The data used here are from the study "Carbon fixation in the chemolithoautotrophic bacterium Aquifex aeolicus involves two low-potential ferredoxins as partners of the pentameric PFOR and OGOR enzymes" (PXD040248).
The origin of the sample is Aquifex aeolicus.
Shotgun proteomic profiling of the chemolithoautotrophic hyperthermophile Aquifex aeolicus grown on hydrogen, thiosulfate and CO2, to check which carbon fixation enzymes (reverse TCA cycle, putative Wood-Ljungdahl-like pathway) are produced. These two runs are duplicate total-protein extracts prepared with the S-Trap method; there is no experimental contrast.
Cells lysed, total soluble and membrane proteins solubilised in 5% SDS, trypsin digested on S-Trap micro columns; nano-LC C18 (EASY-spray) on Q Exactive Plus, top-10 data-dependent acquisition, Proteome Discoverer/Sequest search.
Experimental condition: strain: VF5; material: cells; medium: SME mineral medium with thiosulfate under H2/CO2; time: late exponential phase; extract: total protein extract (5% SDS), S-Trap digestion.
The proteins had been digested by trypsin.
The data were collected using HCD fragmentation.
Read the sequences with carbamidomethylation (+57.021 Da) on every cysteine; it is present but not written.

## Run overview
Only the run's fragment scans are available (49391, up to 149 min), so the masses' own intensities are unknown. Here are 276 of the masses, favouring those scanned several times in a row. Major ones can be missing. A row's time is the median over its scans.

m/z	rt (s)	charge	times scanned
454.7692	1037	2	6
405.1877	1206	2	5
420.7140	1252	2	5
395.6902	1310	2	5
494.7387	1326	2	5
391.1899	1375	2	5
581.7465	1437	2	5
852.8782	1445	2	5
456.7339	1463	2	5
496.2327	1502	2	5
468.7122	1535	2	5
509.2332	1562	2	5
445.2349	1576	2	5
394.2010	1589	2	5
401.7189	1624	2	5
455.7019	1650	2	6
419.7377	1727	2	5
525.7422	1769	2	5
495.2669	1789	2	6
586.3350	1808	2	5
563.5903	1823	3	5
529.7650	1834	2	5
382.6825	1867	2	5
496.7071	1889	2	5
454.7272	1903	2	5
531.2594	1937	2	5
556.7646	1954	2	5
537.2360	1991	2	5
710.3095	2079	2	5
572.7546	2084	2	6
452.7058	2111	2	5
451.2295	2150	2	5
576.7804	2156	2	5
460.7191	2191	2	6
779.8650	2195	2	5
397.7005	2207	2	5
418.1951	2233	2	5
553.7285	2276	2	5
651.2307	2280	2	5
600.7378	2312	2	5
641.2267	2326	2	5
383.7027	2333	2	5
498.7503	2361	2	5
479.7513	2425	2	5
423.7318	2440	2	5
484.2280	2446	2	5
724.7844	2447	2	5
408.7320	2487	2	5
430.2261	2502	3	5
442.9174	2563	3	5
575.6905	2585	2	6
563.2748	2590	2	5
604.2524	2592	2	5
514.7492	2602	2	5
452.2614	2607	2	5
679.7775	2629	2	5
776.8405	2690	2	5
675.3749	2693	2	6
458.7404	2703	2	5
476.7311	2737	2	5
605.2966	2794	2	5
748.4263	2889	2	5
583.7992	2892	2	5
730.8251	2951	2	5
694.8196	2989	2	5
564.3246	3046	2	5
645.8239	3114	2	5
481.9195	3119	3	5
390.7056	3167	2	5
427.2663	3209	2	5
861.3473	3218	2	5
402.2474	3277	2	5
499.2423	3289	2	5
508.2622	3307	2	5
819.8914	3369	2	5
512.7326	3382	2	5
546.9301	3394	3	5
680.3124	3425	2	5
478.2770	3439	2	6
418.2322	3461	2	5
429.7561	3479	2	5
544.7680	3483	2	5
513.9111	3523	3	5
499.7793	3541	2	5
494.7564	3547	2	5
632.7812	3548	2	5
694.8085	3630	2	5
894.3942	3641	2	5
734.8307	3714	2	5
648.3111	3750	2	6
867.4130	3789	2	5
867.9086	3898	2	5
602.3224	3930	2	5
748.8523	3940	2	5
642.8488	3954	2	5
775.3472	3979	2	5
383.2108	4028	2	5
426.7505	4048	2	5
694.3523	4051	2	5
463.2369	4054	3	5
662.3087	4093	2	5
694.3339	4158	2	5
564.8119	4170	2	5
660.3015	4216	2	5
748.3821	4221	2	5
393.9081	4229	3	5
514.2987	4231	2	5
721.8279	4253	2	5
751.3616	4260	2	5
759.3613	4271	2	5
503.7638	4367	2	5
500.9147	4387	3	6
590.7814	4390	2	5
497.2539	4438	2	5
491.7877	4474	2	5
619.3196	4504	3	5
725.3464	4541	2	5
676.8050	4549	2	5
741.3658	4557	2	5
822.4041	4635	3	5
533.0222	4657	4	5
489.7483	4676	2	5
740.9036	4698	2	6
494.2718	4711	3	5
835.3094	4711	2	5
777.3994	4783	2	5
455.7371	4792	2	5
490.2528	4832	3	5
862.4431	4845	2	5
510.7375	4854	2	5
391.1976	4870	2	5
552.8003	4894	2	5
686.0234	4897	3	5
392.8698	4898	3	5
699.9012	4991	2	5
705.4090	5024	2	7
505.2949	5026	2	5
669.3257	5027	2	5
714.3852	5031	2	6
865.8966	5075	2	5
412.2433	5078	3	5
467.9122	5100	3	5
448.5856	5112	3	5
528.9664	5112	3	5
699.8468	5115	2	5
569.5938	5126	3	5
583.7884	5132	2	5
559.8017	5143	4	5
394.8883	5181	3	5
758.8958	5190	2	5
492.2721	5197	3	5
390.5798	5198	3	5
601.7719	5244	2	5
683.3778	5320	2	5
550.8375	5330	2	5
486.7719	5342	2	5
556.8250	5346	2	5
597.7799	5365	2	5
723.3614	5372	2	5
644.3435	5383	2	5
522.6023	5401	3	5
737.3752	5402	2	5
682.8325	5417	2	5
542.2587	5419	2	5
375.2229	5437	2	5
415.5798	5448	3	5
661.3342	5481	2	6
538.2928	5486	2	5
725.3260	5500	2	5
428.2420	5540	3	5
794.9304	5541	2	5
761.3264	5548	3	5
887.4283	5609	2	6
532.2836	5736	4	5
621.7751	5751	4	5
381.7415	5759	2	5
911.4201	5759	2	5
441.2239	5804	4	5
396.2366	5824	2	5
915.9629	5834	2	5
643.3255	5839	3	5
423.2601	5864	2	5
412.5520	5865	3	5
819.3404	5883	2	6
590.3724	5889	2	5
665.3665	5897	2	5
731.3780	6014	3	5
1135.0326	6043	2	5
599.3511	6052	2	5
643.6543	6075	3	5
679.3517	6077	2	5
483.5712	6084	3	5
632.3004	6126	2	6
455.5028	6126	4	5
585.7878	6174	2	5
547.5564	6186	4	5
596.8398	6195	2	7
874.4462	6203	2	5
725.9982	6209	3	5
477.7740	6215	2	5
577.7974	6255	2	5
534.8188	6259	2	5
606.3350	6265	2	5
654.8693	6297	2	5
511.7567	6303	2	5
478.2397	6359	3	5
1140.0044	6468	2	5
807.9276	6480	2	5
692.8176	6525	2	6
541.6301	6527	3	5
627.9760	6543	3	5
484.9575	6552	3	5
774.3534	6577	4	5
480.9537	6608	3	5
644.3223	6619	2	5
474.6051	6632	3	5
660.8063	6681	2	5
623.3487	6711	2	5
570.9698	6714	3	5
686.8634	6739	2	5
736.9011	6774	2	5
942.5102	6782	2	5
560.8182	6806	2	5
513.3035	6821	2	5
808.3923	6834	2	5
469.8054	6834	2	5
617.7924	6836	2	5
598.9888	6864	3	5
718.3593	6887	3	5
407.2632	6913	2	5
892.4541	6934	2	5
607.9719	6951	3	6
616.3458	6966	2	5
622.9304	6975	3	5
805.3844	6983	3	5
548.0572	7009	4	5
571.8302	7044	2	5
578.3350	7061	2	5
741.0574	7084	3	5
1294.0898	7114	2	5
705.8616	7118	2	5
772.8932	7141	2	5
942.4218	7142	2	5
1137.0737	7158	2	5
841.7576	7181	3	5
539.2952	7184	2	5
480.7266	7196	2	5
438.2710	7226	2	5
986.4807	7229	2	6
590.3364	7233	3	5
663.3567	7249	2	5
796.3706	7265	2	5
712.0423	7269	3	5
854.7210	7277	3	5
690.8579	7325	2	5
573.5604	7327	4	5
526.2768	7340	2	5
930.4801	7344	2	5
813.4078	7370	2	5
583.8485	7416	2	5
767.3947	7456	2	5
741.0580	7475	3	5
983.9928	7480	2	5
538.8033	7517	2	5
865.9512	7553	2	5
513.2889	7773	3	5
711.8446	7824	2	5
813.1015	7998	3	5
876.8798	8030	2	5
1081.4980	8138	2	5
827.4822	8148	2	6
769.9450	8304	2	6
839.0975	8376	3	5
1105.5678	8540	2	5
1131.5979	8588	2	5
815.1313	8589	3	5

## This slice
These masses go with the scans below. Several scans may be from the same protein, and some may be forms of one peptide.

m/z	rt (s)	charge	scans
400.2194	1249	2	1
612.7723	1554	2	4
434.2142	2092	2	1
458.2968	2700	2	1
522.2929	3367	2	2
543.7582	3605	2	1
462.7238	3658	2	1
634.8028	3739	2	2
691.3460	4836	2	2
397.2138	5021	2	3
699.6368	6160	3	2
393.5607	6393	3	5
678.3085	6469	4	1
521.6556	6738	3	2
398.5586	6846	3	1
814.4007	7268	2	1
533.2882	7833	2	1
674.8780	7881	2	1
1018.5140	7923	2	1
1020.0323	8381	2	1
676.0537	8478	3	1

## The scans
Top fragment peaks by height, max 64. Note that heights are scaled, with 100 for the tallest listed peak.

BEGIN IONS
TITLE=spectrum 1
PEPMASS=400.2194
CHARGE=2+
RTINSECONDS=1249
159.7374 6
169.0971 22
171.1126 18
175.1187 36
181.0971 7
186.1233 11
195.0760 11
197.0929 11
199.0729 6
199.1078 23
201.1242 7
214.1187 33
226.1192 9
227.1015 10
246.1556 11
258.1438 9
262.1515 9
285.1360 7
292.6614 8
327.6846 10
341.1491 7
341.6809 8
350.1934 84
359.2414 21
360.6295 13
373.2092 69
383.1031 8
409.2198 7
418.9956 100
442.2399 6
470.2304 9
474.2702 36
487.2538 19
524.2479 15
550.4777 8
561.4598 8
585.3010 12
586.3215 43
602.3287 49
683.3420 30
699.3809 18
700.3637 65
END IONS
What it could be:
- VNVNPEK (firm, 98%)
Protein: Outer membrane protein assembly factor BamA (omp, O67326)
Assignments: 373.2092 -> y3; 487.2538 -> y4; 586.3215 -> y5; 700.3637 -> y6; 214.1187 -> b2; 258.1438 -> y2-18; 470.2304 -> y4-17; 683.3420 -> y6-17; 341.6809 -> y6-18^2; 197.0929 -> b2-17; 409.2198 -> b4-18; 186.1233 -> a2; 341.1491 -> NPE internal

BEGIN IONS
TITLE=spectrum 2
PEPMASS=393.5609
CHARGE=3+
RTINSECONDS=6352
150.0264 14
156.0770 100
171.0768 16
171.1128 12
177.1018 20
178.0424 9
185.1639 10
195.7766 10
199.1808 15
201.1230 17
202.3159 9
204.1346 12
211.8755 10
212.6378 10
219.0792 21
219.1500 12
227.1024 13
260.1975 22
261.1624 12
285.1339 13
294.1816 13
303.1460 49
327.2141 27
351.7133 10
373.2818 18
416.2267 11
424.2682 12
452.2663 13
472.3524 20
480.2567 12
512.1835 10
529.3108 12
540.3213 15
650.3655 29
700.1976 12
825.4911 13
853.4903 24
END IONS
What it could be: none found

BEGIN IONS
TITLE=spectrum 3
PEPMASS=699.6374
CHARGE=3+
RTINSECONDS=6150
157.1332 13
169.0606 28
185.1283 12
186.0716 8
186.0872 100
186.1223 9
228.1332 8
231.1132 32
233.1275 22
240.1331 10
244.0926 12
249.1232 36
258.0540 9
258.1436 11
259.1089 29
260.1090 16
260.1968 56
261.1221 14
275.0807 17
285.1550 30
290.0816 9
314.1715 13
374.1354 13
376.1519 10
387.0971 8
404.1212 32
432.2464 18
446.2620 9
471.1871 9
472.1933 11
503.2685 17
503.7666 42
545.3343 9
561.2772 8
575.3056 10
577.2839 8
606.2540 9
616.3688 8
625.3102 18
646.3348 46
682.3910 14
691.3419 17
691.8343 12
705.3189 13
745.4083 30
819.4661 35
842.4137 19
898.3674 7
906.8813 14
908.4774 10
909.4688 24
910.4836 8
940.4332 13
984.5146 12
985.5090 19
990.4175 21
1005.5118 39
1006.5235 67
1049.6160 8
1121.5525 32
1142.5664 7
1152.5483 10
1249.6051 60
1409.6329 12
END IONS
What it could be:
- ANVCNECPFYCHIGDIK (firm, 99%)
Protein: Gfo/Idh/MocA-like oxidoreductase N-terminal domain-containing protein (aq_440, O66751)
Assignments: 260.1968 -> y2; 432.2464 -> y4; 545.3343 -> y5; 682.3910 -> y6; 842.4137 -> y7; 1152.5483 -> y9; 1249.6051 -> y10; 625.3102 -> y10^2; 1409.6329 -> y11; 705.3189 -> y11^2; 906.8813 -> y14^2; 186.0872 -> b2; 285.1550 -> b3; 898.3674 -> y14-17^2; 169.0606 -> b2-17; 404.1212 -> CNE internal
Another precursor seems to contribute: EFDPYVAEAVEK (2+, m/z 698.83): 446.2620 -> y4; 575.3056 -> y5; 745.4083 -> y7; 908.4774 -> y8

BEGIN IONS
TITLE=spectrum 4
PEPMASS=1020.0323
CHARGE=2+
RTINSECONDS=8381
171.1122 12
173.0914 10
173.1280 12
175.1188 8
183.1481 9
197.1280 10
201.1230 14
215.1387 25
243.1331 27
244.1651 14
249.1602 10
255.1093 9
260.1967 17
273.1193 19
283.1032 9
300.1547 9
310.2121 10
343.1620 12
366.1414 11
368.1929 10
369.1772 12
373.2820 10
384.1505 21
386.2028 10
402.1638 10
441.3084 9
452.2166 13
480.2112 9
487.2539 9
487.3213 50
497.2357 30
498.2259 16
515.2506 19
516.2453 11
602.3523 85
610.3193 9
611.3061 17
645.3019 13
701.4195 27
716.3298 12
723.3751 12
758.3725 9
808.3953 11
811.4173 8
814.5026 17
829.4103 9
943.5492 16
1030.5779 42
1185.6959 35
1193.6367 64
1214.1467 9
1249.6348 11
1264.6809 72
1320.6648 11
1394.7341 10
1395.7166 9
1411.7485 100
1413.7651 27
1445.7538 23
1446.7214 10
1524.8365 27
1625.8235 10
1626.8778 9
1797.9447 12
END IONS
What it could be:
- IEGNTLFAYSELVDNILK (good, 90%)
Protein: Outer membrane protein assembly factor BamA (omp, O67326)
Assignments: 260.1967 -> y2; 373.2820 -> y3; 487.3213 -> y4; 602.3523 -> y5; 701.4195 -> y6; 814.5026 -> y7; 943.5492 -> y8; 1030.5779 -> y9; 1193.6367 -> y10; 1264.6809 -> y11; 1411.7485 -> y12; 1524.8365 -> y13; 243.1331 -> b2; 300.1547 -> b3; 515.2506 -> b5; 1394.7341 -> y12-17; 497.2357 -> b5-18; 498.2259 -> b5-17; 610.3193 -> b6-18; 611.3061 -> b6-17; 758.3725 -> b7-17; 829.4103 -> b8-17; 1320.6648 -> b12-18; 215.1387 -> a2; 487.2539 -> a5; 255.1093 -> GNT-18 internal; 273.1193 -> GNT internal; 343.1620 -> DNI internal; 386.2028 -> GNTL internal; 402.1638 -> EGNT internal

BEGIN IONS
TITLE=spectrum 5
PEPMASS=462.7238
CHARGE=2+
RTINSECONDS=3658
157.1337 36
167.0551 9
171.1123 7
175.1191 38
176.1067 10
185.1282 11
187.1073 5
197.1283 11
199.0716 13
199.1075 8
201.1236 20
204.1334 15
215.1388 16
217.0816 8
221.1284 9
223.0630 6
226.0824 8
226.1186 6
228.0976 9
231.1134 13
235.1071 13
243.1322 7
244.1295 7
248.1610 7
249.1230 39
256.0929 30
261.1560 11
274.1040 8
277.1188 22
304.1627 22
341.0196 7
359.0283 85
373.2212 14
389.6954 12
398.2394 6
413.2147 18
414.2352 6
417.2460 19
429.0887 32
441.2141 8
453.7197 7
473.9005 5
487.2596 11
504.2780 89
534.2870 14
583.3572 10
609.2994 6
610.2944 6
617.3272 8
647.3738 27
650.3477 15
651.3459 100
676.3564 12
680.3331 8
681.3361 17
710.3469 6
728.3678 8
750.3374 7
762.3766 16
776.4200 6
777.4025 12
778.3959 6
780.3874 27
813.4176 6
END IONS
What it could be:
- GSEFSLER (firm, 99%)
Protein: Outer membrane protein assembly factor BamA (omp, O67326)
Assignments: 175.1191 -> y1; 304.1627 -> y2; 417.2460 -> y3; 504.2780 -> y4; 651.3459 -> y5; 780.3874 -> y6; 274.1040 -> b3; 750.3374 -> b7; 244.1295 -> y4-17^2; 762.3766 -> y6-18; 256.0929 -> b3-18; 453.7197 -> precursor-18^2

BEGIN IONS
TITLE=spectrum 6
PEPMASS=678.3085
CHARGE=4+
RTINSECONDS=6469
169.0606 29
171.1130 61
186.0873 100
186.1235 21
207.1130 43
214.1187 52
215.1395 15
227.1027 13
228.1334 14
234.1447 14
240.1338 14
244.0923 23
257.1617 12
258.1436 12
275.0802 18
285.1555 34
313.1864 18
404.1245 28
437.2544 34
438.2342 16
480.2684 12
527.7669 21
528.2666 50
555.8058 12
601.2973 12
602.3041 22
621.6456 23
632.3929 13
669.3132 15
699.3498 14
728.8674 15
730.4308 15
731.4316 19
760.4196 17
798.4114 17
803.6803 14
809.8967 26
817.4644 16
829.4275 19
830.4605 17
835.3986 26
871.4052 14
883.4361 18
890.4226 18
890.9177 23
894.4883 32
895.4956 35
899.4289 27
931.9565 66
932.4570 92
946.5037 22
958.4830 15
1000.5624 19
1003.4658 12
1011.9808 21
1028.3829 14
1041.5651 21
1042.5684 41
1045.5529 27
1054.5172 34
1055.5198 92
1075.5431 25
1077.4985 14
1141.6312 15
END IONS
Relative to scan 3, this peptide measures about 613.31 Da heavier. Shared peaks include scan 3's b2 and b3. Moved by the same mass, divided by the ion's charge: scan 3's y4 to 1045.5529 (y9 here), y10^2 to 931.9565 (y15^2 here), y11^2 to 1011.9808 (y16^2 here).
What it could be:
- ANVCNECPFYCHIGDIKEEVQK (good, 90%)
Protein: Gfo/Idh/MocA-like oxidoreductase N-terminal domain-containing protein (aq_440, O66751)
Assignments: 760.4196 -> y6; 437.2544 -> y7^2; 1045.5529 -> y9; 809.8967 -> y13^2; 883.4361 -> y14^2; 931.9565 -> y15^2; 621.6456 -> y15^3; 1011.9808 -> y16^2; 186.0873 -> b2; 285.1555 -> b3; 258.1436 -> y2-17; 1003.4658 -> y16-17^2; 169.0606 -> b2-17; 257.1617 -> a3; 404.1245 -> CNE internal; 932.4570 -> y15^2 iso1

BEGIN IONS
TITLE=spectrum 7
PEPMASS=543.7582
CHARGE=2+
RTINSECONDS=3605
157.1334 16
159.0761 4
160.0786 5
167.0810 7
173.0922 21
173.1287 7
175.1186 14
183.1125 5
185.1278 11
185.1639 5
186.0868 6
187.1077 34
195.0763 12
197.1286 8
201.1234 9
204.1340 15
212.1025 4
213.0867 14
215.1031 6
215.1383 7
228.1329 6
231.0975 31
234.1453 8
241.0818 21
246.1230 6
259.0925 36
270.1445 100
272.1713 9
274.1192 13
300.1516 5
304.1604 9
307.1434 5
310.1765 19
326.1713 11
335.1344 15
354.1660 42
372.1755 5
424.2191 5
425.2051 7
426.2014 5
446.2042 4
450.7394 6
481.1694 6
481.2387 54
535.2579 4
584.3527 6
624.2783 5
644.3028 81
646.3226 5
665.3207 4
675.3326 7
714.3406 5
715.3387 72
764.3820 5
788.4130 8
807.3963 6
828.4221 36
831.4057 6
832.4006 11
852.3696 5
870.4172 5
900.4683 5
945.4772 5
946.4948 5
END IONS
What it could be:
- EELAYGNYK (firm, 99%)
Protein: Gfo/Idh/MocA-like oxidoreductase N-terminal domain-containing protein (aq_440, O66751)
Assignments: 310.1765 -> y2; 424.2191 -> y3; 481.2387 -> y4; 644.3028 -> y5; 715.3387 -> y6; 828.4221 -> y7; 259.0925 -> b2; 372.1755 -> b3; 241.0818 -> b2-18; 354.1660 -> b3-18; 425.2051 -> b4-18; 231.0975 -> a2; 157.1334 -> LA-28 internal; 185.1278 -> LA internal; 335.1344 -> YGN internal

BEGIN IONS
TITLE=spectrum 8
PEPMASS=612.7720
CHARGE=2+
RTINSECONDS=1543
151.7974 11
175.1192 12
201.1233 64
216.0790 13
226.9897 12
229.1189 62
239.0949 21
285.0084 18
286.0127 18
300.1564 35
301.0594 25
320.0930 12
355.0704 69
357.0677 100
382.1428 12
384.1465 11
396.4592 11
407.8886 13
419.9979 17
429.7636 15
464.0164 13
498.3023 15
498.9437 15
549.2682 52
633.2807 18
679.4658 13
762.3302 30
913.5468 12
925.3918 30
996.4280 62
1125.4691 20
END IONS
What it could be:
- VEAYEEDQNK (firm, 99%)
Protein: Outer membrane protein assembly factor BamA (omp, O67326)
Assignments: 633.2807 -> y5; 762.3302 -> y6; 925.3918 -> y7; 996.4280 -> y8; 1125.4691 -> y9; 229.1189 -> b2; 300.1564 -> b3; 201.1233 -> a2

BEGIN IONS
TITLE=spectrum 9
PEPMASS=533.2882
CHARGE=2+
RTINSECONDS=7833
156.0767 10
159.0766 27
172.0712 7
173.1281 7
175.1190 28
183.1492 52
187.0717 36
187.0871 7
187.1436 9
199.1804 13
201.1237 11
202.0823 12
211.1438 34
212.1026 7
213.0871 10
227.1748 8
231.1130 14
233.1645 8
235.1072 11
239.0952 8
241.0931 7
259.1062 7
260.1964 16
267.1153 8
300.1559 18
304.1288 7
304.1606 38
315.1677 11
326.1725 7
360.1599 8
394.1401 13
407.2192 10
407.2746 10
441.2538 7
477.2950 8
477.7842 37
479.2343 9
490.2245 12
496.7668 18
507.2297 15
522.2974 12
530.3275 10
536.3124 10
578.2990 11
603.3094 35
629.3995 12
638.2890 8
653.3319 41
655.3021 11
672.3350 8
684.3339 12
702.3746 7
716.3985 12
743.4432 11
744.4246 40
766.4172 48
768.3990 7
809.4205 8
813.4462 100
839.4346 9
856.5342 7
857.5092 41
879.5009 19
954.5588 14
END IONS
What it could be:
- GEILMDFIK (firm, 98%)
Protein: Gfo/Idh/MocA-like oxidoreductase N-terminal domain-containing protein (aq_440, O66751)
Assignments: 260.1964 -> y2; 522.2974 -> y4; 653.3319 -> y5; 766.4172 -> y6; 879.5009 -> y7; 187.0717 -> b2; 300.1559 -> b3; 159.0766 -> a2; 360.1599 -> LMD internal; 394.1401 -> MDF internal; 507.2297 -> LMDF internal

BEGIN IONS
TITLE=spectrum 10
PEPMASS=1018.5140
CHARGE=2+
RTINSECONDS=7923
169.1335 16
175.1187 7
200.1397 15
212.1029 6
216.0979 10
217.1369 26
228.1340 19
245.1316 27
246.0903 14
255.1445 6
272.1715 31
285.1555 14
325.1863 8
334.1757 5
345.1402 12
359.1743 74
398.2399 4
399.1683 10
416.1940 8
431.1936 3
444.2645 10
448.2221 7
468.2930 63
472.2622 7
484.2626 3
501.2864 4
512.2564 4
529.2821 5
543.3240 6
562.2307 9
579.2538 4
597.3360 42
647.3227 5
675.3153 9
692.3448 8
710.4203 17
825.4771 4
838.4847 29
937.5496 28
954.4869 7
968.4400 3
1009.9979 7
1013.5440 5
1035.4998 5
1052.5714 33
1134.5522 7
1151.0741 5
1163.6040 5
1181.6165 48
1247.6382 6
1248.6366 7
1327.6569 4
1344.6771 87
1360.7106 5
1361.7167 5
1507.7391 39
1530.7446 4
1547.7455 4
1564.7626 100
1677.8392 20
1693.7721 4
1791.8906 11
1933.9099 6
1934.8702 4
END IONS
What it could be:
- IMNLGYYEDVQIEPVPR (firm, 99%)
Protein: Outer membrane protein assembly factor BamA (omp, O67326)
Assignments: 175.1187 -> y1; 272.1715 -> y2; 468.2930 -> y4; 597.3360 -> y5; 710.4203 -> y6; 838.4847 -> y7; 937.5496 -> y8; 1052.5714 -> y9; 1181.6165 -> y10; 1344.6771 -> y11; 1507.7391 -> y12; 1564.7626 -> y13; 1677.8392 -> y14; 1791.8906 -> y15; 245.1316 -> b2; 359.1743 -> b3; 472.2622 -> b4; 529.2821 -> b5; 692.3448 -> b6; 255.1445 -> y2-17; 1163.6040 -> y10-18; 1327.6569 -> y11-17; 1547.7455 -> y13-17; 512.2564 -> b5-17; 675.3153 -> b6-17; 217.1369 -> a2; 444.2645 -> a4; 501.2864 -> a5; 1009.9979 -> precursor-17^2; 200.1397 -> NL-28 internal; 228.1340 -> NL internal; 246.0903 -> MN internal; 285.1555 -> NLG internal; 334.1757 -> LGY internal; 416.1940 -> MNLG internal; 448.2221 -> NLGY internal

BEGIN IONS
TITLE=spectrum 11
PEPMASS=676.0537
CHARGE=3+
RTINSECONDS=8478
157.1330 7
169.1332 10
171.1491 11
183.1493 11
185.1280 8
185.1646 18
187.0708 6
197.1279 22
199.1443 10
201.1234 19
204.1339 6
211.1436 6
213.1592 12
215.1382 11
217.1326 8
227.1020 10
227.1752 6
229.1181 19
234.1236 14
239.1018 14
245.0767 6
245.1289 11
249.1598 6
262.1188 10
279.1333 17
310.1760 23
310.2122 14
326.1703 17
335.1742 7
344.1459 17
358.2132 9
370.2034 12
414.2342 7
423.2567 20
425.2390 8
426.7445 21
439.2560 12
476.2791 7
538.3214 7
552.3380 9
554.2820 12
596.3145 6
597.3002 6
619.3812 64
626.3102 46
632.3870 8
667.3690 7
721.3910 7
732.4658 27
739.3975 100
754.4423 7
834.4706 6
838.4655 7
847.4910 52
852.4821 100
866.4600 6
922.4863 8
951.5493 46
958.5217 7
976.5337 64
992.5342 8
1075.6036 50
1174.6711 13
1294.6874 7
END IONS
What it could be:
- N(deam)GKPEVILVVEDLPVIYK (good, 95%)
Protein: Outer membrane protein assembly factor BamA (omp, O67326)
Assignments: 310.1760 -> y2; 423.2567 -> y3; 619.3812 -> y5; 732.4658 -> y6; 847.4910 -> y7; 976.5337 -> y8; 1075.6036 -> y9; 1174.6711 -> y10; 626.3102 -> b6; 739.3975 -> b7; 370.2034 -> b7^2; 852.4821 -> b8; 426.7445 -> b8^2; 951.5493 -> b9; 476.2791 -> b9^2; 1294.6874 -> b12; 958.5217 -> y8-18; 721.3910 -> b7-18; 834.4706 -> b8-18; 169.1332 -> PV-28 internal; 171.1491 -> VV-28 internal; 183.1493 -> LP-28 internal; 185.1646 -> VI-28 internal; 197.1279 -> PV internal; 199.1443 -> VV internal; 201.1234 -> EV-28 internal; 211.1436 -> LP internal; 213.1592 -> VI internal; 227.1020 -> PE internal; 227.1752 -> IL internal; 229.1181 -> EV internal; 245.0767 -> ED internal; 310.2122 -> LPV internal; 326.1703 -> PEV internal; 344.1459 -> VED internal; 425.2390 -> DLPV internal; 439.2560 -> PEVI internal; 552.3380 -> PEVIL internal

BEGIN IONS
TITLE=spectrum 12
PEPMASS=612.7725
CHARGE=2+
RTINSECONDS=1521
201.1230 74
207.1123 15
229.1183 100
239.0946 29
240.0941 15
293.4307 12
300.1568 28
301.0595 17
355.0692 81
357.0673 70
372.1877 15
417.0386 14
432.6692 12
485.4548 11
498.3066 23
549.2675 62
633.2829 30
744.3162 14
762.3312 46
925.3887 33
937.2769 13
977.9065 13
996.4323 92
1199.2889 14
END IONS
The same precursor as scan 8 and at about the same time. Recurring here: that scan's b2, b3, y5, y6, y7 and y8.
What it could be:
- VEAYEEDQNK (good, 90%)
Protein: Outer membrane protein assembly factor BamA (omp, O67326)
Assignments: 633.2829 -> y5; 762.3312 -> y6; 925.3887 -> y7; 996.4323 -> y8; 229.1183 -> b2; 300.1568 -> b3; 372.1877 -> y3-17; 744.3162 -> y6-18; 201.1230 -> a2

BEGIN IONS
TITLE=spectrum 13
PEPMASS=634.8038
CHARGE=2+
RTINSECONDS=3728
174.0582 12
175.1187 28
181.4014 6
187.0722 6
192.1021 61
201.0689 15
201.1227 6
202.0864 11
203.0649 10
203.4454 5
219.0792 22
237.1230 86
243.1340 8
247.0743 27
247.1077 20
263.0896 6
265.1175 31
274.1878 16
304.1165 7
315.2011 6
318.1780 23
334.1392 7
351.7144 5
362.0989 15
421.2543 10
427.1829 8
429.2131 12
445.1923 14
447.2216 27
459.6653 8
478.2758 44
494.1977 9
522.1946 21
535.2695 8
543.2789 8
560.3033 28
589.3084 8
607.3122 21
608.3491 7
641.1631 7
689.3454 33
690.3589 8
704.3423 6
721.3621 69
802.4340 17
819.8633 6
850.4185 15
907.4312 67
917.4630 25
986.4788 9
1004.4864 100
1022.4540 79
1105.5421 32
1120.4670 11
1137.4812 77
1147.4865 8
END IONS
What it could be:
- YTSDIEIEGNK (firm, 99%)
Protein: Outer membrane protein assembly factor BamA (omp, O67326)
Assignments: 318.1780 -> y3; 447.2216 -> y4; 560.3033 -> y5; 689.3454 -> y6; 802.4340 -> y7; 917.4630 -> y8; 1004.4864 -> y9; 1105.5421 -> y10; 265.1175 -> b2; 429.2131 -> y4-18; 543.2789 -> y5-17; 986.4788 -> y9-18; 247.1077 -> b2-18; 334.1392 -> b3-18; 237.1230 -> a2; 304.1165 -> TSD internal; 445.1923 -> SDIE internal

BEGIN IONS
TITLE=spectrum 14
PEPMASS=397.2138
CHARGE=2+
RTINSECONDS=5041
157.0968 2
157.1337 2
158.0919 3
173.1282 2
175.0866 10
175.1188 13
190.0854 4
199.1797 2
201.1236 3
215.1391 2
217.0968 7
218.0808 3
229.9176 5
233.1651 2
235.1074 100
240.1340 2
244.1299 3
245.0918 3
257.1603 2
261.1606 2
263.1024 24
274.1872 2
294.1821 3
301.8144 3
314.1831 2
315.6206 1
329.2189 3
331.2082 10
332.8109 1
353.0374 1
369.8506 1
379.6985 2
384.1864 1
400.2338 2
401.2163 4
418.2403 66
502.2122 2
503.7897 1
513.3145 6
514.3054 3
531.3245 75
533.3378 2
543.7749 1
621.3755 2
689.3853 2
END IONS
What it could be:
- DFLSGVR (firm, 99%)
Protein: Gfo/Idh/MocA-like oxidoreductase N-terminal domain-containing protein (aq_440, O66751)
Assignments: 175.1188 -> y1; 274.1872 -> y2; 331.2082 -> y3; 418.2403 -> y4; 531.3245 -> y5; 263.1024 -> b2; 158.0919 -> y1-17; 257.1603 -> y2-17; 314.1831 -> y3-17; 400.2338 -> y4-18; 401.2163 -> y4-17; 513.3145 -> y5-18; 245.0918 -> b2-18; 235.1074 -> a2; 157.0968 -> GV internal; 173.1282 -> LS-28 internal; 201.1236 -> LS internal; 233.1651 -> FL-28 internal; 244.1299 -> SGV internal; 261.1606 -> FL internal

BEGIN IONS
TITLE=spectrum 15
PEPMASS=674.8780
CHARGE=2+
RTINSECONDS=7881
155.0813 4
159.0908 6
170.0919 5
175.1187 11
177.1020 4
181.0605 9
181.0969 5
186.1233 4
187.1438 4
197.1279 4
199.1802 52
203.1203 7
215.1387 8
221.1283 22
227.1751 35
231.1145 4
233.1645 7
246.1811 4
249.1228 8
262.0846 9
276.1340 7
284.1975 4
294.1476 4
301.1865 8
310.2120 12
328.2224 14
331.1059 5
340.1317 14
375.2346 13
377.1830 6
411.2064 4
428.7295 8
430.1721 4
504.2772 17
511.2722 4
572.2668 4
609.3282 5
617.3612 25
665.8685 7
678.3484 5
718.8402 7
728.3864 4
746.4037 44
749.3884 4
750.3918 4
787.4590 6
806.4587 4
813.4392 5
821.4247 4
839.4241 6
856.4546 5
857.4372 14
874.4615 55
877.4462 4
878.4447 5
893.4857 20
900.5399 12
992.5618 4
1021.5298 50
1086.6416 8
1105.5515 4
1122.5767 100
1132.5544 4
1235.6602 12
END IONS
What it could be:
- ILTFQEIESLR (firm, 99%)
Protein: Outer membrane protein assembly factor BamA (omp, O67326)
Assignments: 175.1187 -> y1; 375.2346 -> y3; 504.2772 -> y4; 617.3612 -> y5; 746.4037 -> y6; 874.4615 -> y7; 1021.5298 -> y8; 511.2722 -> y8^2; 1122.5767 -> y9; 1235.6602 -> y10; 227.1751 -> b2; 328.2224 -> b3; 728.3864 -> y6-18; 856.4546 -> y7-18; 857.4372 -> y7-17; 428.7295 -> y7-18^2; 1105.5515 -> y9-17; 609.3282 -> y10-18^2; 310.2120 -> b3-18; 199.1802 -> a2; 665.8685 -> precursor-18^2; 187.1438 -> LT-28 internal; 197.1279 -> LT-18 internal; 215.1387 -> LT internal; 221.1283 -> TF-28 internal; 231.1145 -> TF-18 internal; 249.1228 -> TF internal; 276.1340 -> FQ internal; 377.1830 -> TFQ internal
Another precursor seems to contribute: AGTENVPGIVGFGAAAELAM(ox)K (3+, m/z 673.68): 294.1476 -> y2; 572.2668 -> b6; 678.3484 -> y6; 749.3884 -> y7; 839.4241 -> b9; 877.4462 -> y9

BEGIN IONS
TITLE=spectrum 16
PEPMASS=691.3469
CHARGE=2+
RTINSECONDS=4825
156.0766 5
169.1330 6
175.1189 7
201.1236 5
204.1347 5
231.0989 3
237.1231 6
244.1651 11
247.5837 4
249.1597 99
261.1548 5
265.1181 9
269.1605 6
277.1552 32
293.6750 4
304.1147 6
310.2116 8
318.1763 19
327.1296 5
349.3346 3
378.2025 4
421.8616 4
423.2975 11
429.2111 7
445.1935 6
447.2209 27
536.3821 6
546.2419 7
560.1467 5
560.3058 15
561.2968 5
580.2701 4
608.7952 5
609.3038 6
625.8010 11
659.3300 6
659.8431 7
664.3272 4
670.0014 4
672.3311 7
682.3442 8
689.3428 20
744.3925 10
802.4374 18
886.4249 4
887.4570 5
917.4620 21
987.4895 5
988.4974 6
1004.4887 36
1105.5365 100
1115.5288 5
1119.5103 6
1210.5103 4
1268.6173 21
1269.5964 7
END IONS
Against scan 13, the neutral mass is about 113.09 Da heavier. Shared peaks include scan 13's y3, y4, y5, y6, y7, y8, y9 and y10. Moved by the same mass: that scan's b2 to 378.2025 (b3 here).
What it could be:
- IYTSDIEIEGNK (firm, 99%)
Protein: Outer membrane protein assembly factor BamA (omp, O67326)
Assignments: 261.1548 -> y2; 318.1763 -> y3; 447.2209 -> y4; 560.3058 -> y5; 689.3428 -> y6; 802.4374 -> y7; 917.4620 -> y8; 1004.4887 -> y9; 1105.5365 -> y10; 1268.6173 -> y11; 277.1552 -> b2; 378.2025 -> b3; 580.2701 -> b5; 429.2111 -> y4-18; 672.3311 -> y6-17; 625.8010 -> y11-18^2; 249.1597 -> a2; 682.3442 -> precursor-18^2; 237.1231 -> YT-28 internal; 265.1181 -> YT internal; 304.1147 -> TSD internal; 445.1935 -> SDIE internal

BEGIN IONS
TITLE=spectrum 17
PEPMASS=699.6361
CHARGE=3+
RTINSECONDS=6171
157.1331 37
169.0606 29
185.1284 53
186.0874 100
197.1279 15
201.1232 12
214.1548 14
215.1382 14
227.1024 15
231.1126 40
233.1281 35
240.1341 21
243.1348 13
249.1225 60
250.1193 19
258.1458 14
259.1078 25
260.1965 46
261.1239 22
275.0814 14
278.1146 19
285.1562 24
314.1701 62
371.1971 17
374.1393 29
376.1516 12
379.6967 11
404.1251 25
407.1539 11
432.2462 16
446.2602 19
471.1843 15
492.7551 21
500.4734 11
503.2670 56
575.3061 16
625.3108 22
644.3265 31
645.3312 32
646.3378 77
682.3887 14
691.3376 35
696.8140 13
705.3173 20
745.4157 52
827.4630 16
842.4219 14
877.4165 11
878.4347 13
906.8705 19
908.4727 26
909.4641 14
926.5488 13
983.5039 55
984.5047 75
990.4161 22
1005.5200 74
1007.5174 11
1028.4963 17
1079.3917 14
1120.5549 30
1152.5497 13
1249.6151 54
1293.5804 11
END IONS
Same precursor as scan 3 and at about the same time. The peaks in common include scan 3's y4, y6, y7, y9, y10, y10^2, y11^2 and y14^2.
What it could be:
- ANVCNECPFYCHIGDIK (firm, 99%)
Protein: Gfo/Idh/MocA-like oxidoreductase N-terminal domain-containing protein (aq_440, O66751)
Assignments: 260.1965 -> y2; 432.2462 -> y4; 682.3887 -> y6; 842.4219 -> y7; 1152.5497 -> y9; 1249.6151 -> y10; 625.3108 -> y10^2; 705.3173 -> y11^2; 906.8705 -> y14^2; 186.0874 -> b2; 285.1562 -> b3; 696.8140 -> y11-17^2; 169.0606 -> b2-17; 404.1251 -> CNE internal
Another precursor seems to contribute: EFDPYVAEAVEK (2+, m/z 698.83): 446.2602 -> y4; 575.3061 -> y5; 646.3378 -> y6; 908.4727 -> y8; 1005.5200 -> y9; 1120.5549 -> y10

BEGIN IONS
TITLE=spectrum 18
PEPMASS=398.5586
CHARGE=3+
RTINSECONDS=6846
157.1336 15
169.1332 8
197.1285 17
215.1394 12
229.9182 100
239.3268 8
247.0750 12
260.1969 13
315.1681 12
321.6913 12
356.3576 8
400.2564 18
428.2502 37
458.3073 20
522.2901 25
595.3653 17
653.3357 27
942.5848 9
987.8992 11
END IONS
Relative to scan 9, this peptide measures about 128.09 Da heavier. Recurring here: scan 9's y2, y4 and y5. Moved by the same mass: scan 9's b2 to 315.1681 (b3 here), b3 to 428.2502 (b4 here).
What it could be:
- KGEILMDFIK (firm, 99%)
Protein: Gfo/Idh/MocA-like oxidoreductase N-terminal domain-containing protein (aq_440, O66751)
Assignments: 260.1969 -> y2; 522.2901 -> y4; 653.3357 -> y5; 315.1681 -> b3; 428.2502 -> b4; 400.2564 -> a4

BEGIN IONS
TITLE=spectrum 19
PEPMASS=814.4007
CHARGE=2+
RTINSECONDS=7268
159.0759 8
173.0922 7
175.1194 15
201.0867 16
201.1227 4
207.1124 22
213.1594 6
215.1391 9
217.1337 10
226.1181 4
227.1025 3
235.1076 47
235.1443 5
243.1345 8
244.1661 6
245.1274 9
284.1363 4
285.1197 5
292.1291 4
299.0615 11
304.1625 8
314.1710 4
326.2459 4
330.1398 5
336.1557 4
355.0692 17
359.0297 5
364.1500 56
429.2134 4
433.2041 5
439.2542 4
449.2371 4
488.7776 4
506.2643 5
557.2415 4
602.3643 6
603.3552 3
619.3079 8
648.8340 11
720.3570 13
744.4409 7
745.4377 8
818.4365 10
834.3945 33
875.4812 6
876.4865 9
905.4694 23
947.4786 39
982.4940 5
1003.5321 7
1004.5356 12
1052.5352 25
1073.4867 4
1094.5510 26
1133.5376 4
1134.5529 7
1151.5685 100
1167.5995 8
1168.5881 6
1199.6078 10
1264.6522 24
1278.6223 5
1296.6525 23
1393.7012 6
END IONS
What it could be:
- YAEIGFLNTSVEER (firm, 99%)
Protein: Outer membrane protein assembly factor BamA (omp, O67326)
Assignments: 175.1194 -> y1; 304.1625 -> y2; 433.2041 -> y3; 619.3079 -> y5; 720.3570 -> y6; 834.3945 -> y7; 947.4786 -> y8; 1094.5510 -> y9; 1151.5685 -> y10; 1264.6522 -> y11; 1393.7012 -> y12; 235.1076 -> b2; 364.1500 -> b3; 1134.5529 -> y10-17; 207.1124 -> a2; 336.1557 -> a3; 173.0922 -> AE-28 internal; 201.0867 -> AE internal; 215.1391 -> EI-28 internal; 243.1345 -> EI internal; 314.1710 -> AEI internal

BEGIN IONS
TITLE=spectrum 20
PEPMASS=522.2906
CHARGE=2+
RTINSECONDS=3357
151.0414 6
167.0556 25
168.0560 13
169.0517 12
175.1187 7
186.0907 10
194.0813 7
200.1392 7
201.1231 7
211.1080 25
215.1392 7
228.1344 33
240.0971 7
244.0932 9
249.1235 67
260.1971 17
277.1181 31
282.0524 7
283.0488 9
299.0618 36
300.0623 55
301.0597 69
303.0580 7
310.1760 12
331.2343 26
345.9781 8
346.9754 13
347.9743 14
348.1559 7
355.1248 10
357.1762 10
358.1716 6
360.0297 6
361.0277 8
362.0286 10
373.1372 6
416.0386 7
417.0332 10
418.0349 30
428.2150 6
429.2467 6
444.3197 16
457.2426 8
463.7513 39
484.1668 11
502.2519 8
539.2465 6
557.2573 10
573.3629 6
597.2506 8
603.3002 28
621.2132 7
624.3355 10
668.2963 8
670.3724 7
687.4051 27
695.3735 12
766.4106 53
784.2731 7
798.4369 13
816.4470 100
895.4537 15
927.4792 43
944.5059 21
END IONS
What it could be:
- VQENELALK (firm, 99%)
Protein: Outer membrane protein assembly factor BamA (omp, O67326)
Assignments: 260.1971 -> y2; 331.2343 -> y3; 444.3197 -> y4; 573.3629 -> y5; 687.4051 -> y6; 816.4470 -> y7; 944.5059 -> y8; 228.1344 -> b2; 357.1762 -> b3; 670.3724 -> y6-17; 798.4369 -> y7-18; 927.4792 -> y8-17; 463.7513 -> y8-18^2; 211.1080 -> b2-17; 200.1392 -> a2; 355.1248 -> ENE-18 internal; 373.1372 -> ENE internal; 428.2150 -> NELA internal

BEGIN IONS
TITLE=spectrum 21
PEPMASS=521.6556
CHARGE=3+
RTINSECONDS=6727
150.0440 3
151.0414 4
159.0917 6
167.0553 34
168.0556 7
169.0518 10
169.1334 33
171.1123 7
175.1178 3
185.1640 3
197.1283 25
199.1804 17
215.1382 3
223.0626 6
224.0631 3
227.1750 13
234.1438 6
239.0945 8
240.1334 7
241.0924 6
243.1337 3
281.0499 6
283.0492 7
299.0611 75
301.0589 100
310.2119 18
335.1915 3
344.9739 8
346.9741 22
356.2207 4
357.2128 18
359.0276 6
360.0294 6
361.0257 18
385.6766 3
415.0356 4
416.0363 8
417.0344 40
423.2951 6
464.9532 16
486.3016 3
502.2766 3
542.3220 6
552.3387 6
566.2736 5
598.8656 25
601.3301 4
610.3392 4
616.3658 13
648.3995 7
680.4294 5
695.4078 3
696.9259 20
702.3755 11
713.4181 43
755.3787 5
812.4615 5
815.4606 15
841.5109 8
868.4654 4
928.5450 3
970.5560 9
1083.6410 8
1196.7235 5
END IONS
What it could be:
- GIPVLLEKPPALTSK (firm, 99%)
Protein: Gfo/Idh/MocA-like oxidoreductase N-terminal domain-containing protein (aq_440, O66751)
Assignments: 234.1438 -> y2; 335.1915 -> y3; 616.3658 -> y6; 713.4181 -> y7; 357.2128 -> y7^2; 841.5109 -> y8; 970.5560 -> y9; 1083.6410 -> y10; 542.3220 -> y10^2; 1196.7235 -> y11; 598.8656 -> y11^2; 648.3995 -> y12^2; 696.9259 -> y13^2; 464.9532 -> y13^3; 171.1123 -> b2; 159.0917 -> y3-18^2; 695.4078 -> y7-18; 310.2119 -> IPV internal; 356.2207 -> LLE internal; 423.2951 -> IPVL internal; 552.3387 -> PVLLE internal; 680.4294 -> PVLLEK internal

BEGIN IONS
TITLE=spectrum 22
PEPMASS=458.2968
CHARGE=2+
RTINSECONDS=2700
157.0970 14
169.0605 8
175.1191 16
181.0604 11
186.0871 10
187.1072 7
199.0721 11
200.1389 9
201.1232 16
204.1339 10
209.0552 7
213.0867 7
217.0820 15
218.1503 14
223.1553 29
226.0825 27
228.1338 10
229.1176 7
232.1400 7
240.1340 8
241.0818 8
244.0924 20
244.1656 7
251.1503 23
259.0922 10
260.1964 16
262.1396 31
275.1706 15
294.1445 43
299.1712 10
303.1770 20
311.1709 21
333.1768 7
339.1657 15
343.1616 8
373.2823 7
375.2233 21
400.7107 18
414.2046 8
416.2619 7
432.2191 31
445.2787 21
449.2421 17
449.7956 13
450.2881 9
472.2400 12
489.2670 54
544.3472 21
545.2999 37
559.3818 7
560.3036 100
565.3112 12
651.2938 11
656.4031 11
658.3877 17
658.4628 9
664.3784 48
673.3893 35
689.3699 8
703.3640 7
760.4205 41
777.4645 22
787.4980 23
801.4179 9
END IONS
What it could be:
- KEVSVLLK (good, 90%)
Protein: Outer membrane protein assembly factor BamA (omp, O67326)
Assignments: 260.1964 -> y2; 373.2823 -> y3; 559.3818 -> y5; 658.4628 -> y6; 787.4980 -> y7; 656.4031 -> b6; 240.1340 -> b2-18
Another precursor seems to contribute: GVSEVGIAGK (2+, m/z 458.76): 157.0970 -> b2; 204.1339 -> y2; 275.1706 -> y3; 445.2787 -> y5; 472.2400 -> b5; 544.3472 -> y6; 673.3893 -> y7; 760.4205 -> y8

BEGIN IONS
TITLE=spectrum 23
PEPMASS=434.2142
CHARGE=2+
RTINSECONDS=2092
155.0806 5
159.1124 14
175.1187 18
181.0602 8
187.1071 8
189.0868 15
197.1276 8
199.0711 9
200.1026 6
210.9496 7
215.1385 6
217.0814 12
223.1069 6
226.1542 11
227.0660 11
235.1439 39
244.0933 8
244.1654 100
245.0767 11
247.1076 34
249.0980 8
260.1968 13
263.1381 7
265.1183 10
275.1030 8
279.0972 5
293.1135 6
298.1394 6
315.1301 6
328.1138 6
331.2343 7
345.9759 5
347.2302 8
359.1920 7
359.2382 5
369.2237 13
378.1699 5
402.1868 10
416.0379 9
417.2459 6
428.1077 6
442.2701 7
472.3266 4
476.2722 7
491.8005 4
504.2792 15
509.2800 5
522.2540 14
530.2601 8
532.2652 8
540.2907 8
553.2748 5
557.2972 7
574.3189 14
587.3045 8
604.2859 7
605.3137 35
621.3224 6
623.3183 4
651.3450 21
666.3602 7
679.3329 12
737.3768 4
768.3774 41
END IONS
Relative to scan 5, this peptide measures about 57.02 Da lighter. The peaks in common include that scan's y1, y3, y4 and y5. Moved by the same mass: scan 5's b3 to 217.0814 (b2 here).
What it could be:
- SEFSLER (tentative, 60%)
- none of these (tentative, 40%)
Protein: Outer membrane protein assembly factor BamA (omp, O67326), if the peptide is right
Assignments: 175.1187 -> y1; 417.2459 -> y3; 504.2792 -> y4; 651.3450 -> y5; 217.0814 -> b2; 199.0711 -> b2-18; 189.0868 -> a2

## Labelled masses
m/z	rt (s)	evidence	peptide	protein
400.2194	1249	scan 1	VNVNPEK	omp
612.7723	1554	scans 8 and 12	VEAYEEDQNK	omp
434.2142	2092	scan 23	SEFSLER (uncertain)	omp, if the peptide is right
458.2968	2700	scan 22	KEVSVLLK	omp
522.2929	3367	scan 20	VQENELALK	omp
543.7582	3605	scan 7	EELAYGNYK	Gfo/Idh/MocA-like oxidoreductase N-terminal domain-containing protein (O66751)
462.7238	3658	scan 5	GSEFSLER	omp
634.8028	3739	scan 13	YTSDIEIEGNK	omp
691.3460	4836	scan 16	IYTSDIEIEGNK	omp
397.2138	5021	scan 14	DFLSGVR	Gfo/Idh/MocA-like oxidoreductase N-terminal domain-containing protein (O66751)
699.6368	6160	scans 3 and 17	ANVCNECPFYCHIGDIK	Gfo/Idh/MocA-like oxidoreductase N-terminal domain-containing protein (O66751)
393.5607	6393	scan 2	no label	-
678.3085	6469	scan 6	ANVCNECPFYCHIGDIKEEVQK	Gfo/Idh/MocA-like oxidoreductase N-terminal domain-containing protein (O66751)
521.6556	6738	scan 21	GIPVLLEKPPALTSK	Gfo/Idh/MocA-like oxidoreductase N-terminal domain-containing protein (O66751)
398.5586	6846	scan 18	KGEILMDFIK	Gfo/Idh/MocA-like oxidoreductase N-terminal domain-containing protein (O66751)
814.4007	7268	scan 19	YAEIGFLNTSVEER	omp
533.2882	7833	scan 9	GEILMDFIK	Gfo/Idh/MocA-like oxidoreductase N-terminal domain-containing protein (O66751)
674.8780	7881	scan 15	ILTFQEIESLR	omp
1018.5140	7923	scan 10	IMNLGYYEDVQIEPVPR	omp
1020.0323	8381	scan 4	IEGNTLFAYSELVDNILK	omp
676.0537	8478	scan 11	N(deam)GKPEVILVVEDLPVIYK	omp

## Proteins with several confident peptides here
- Scans 1, 4, 5, 8, 10, 11, 12, 13, 15, 16, 19, 20 and 22: 12 peptides of Outer membrane protein assembly factor BamA (omp, O67326). These scans cover residues 45-52, 69-96, 153-163, 203-214, 297-314, 339-367, 398-406 and 416-432 of its 778 residues. Scan 23 may belong here too.
- Scans 3, 6, 7, 9, 14, 17, 18 and 21: 7 peptides of Gfo/Idh/MocA-like oxidoreductase N-terminal domain-containing protein (aq_440, O66751). These scans cover residues 36-57, 78-92, 205-223 and 238-244 of its 264 residues.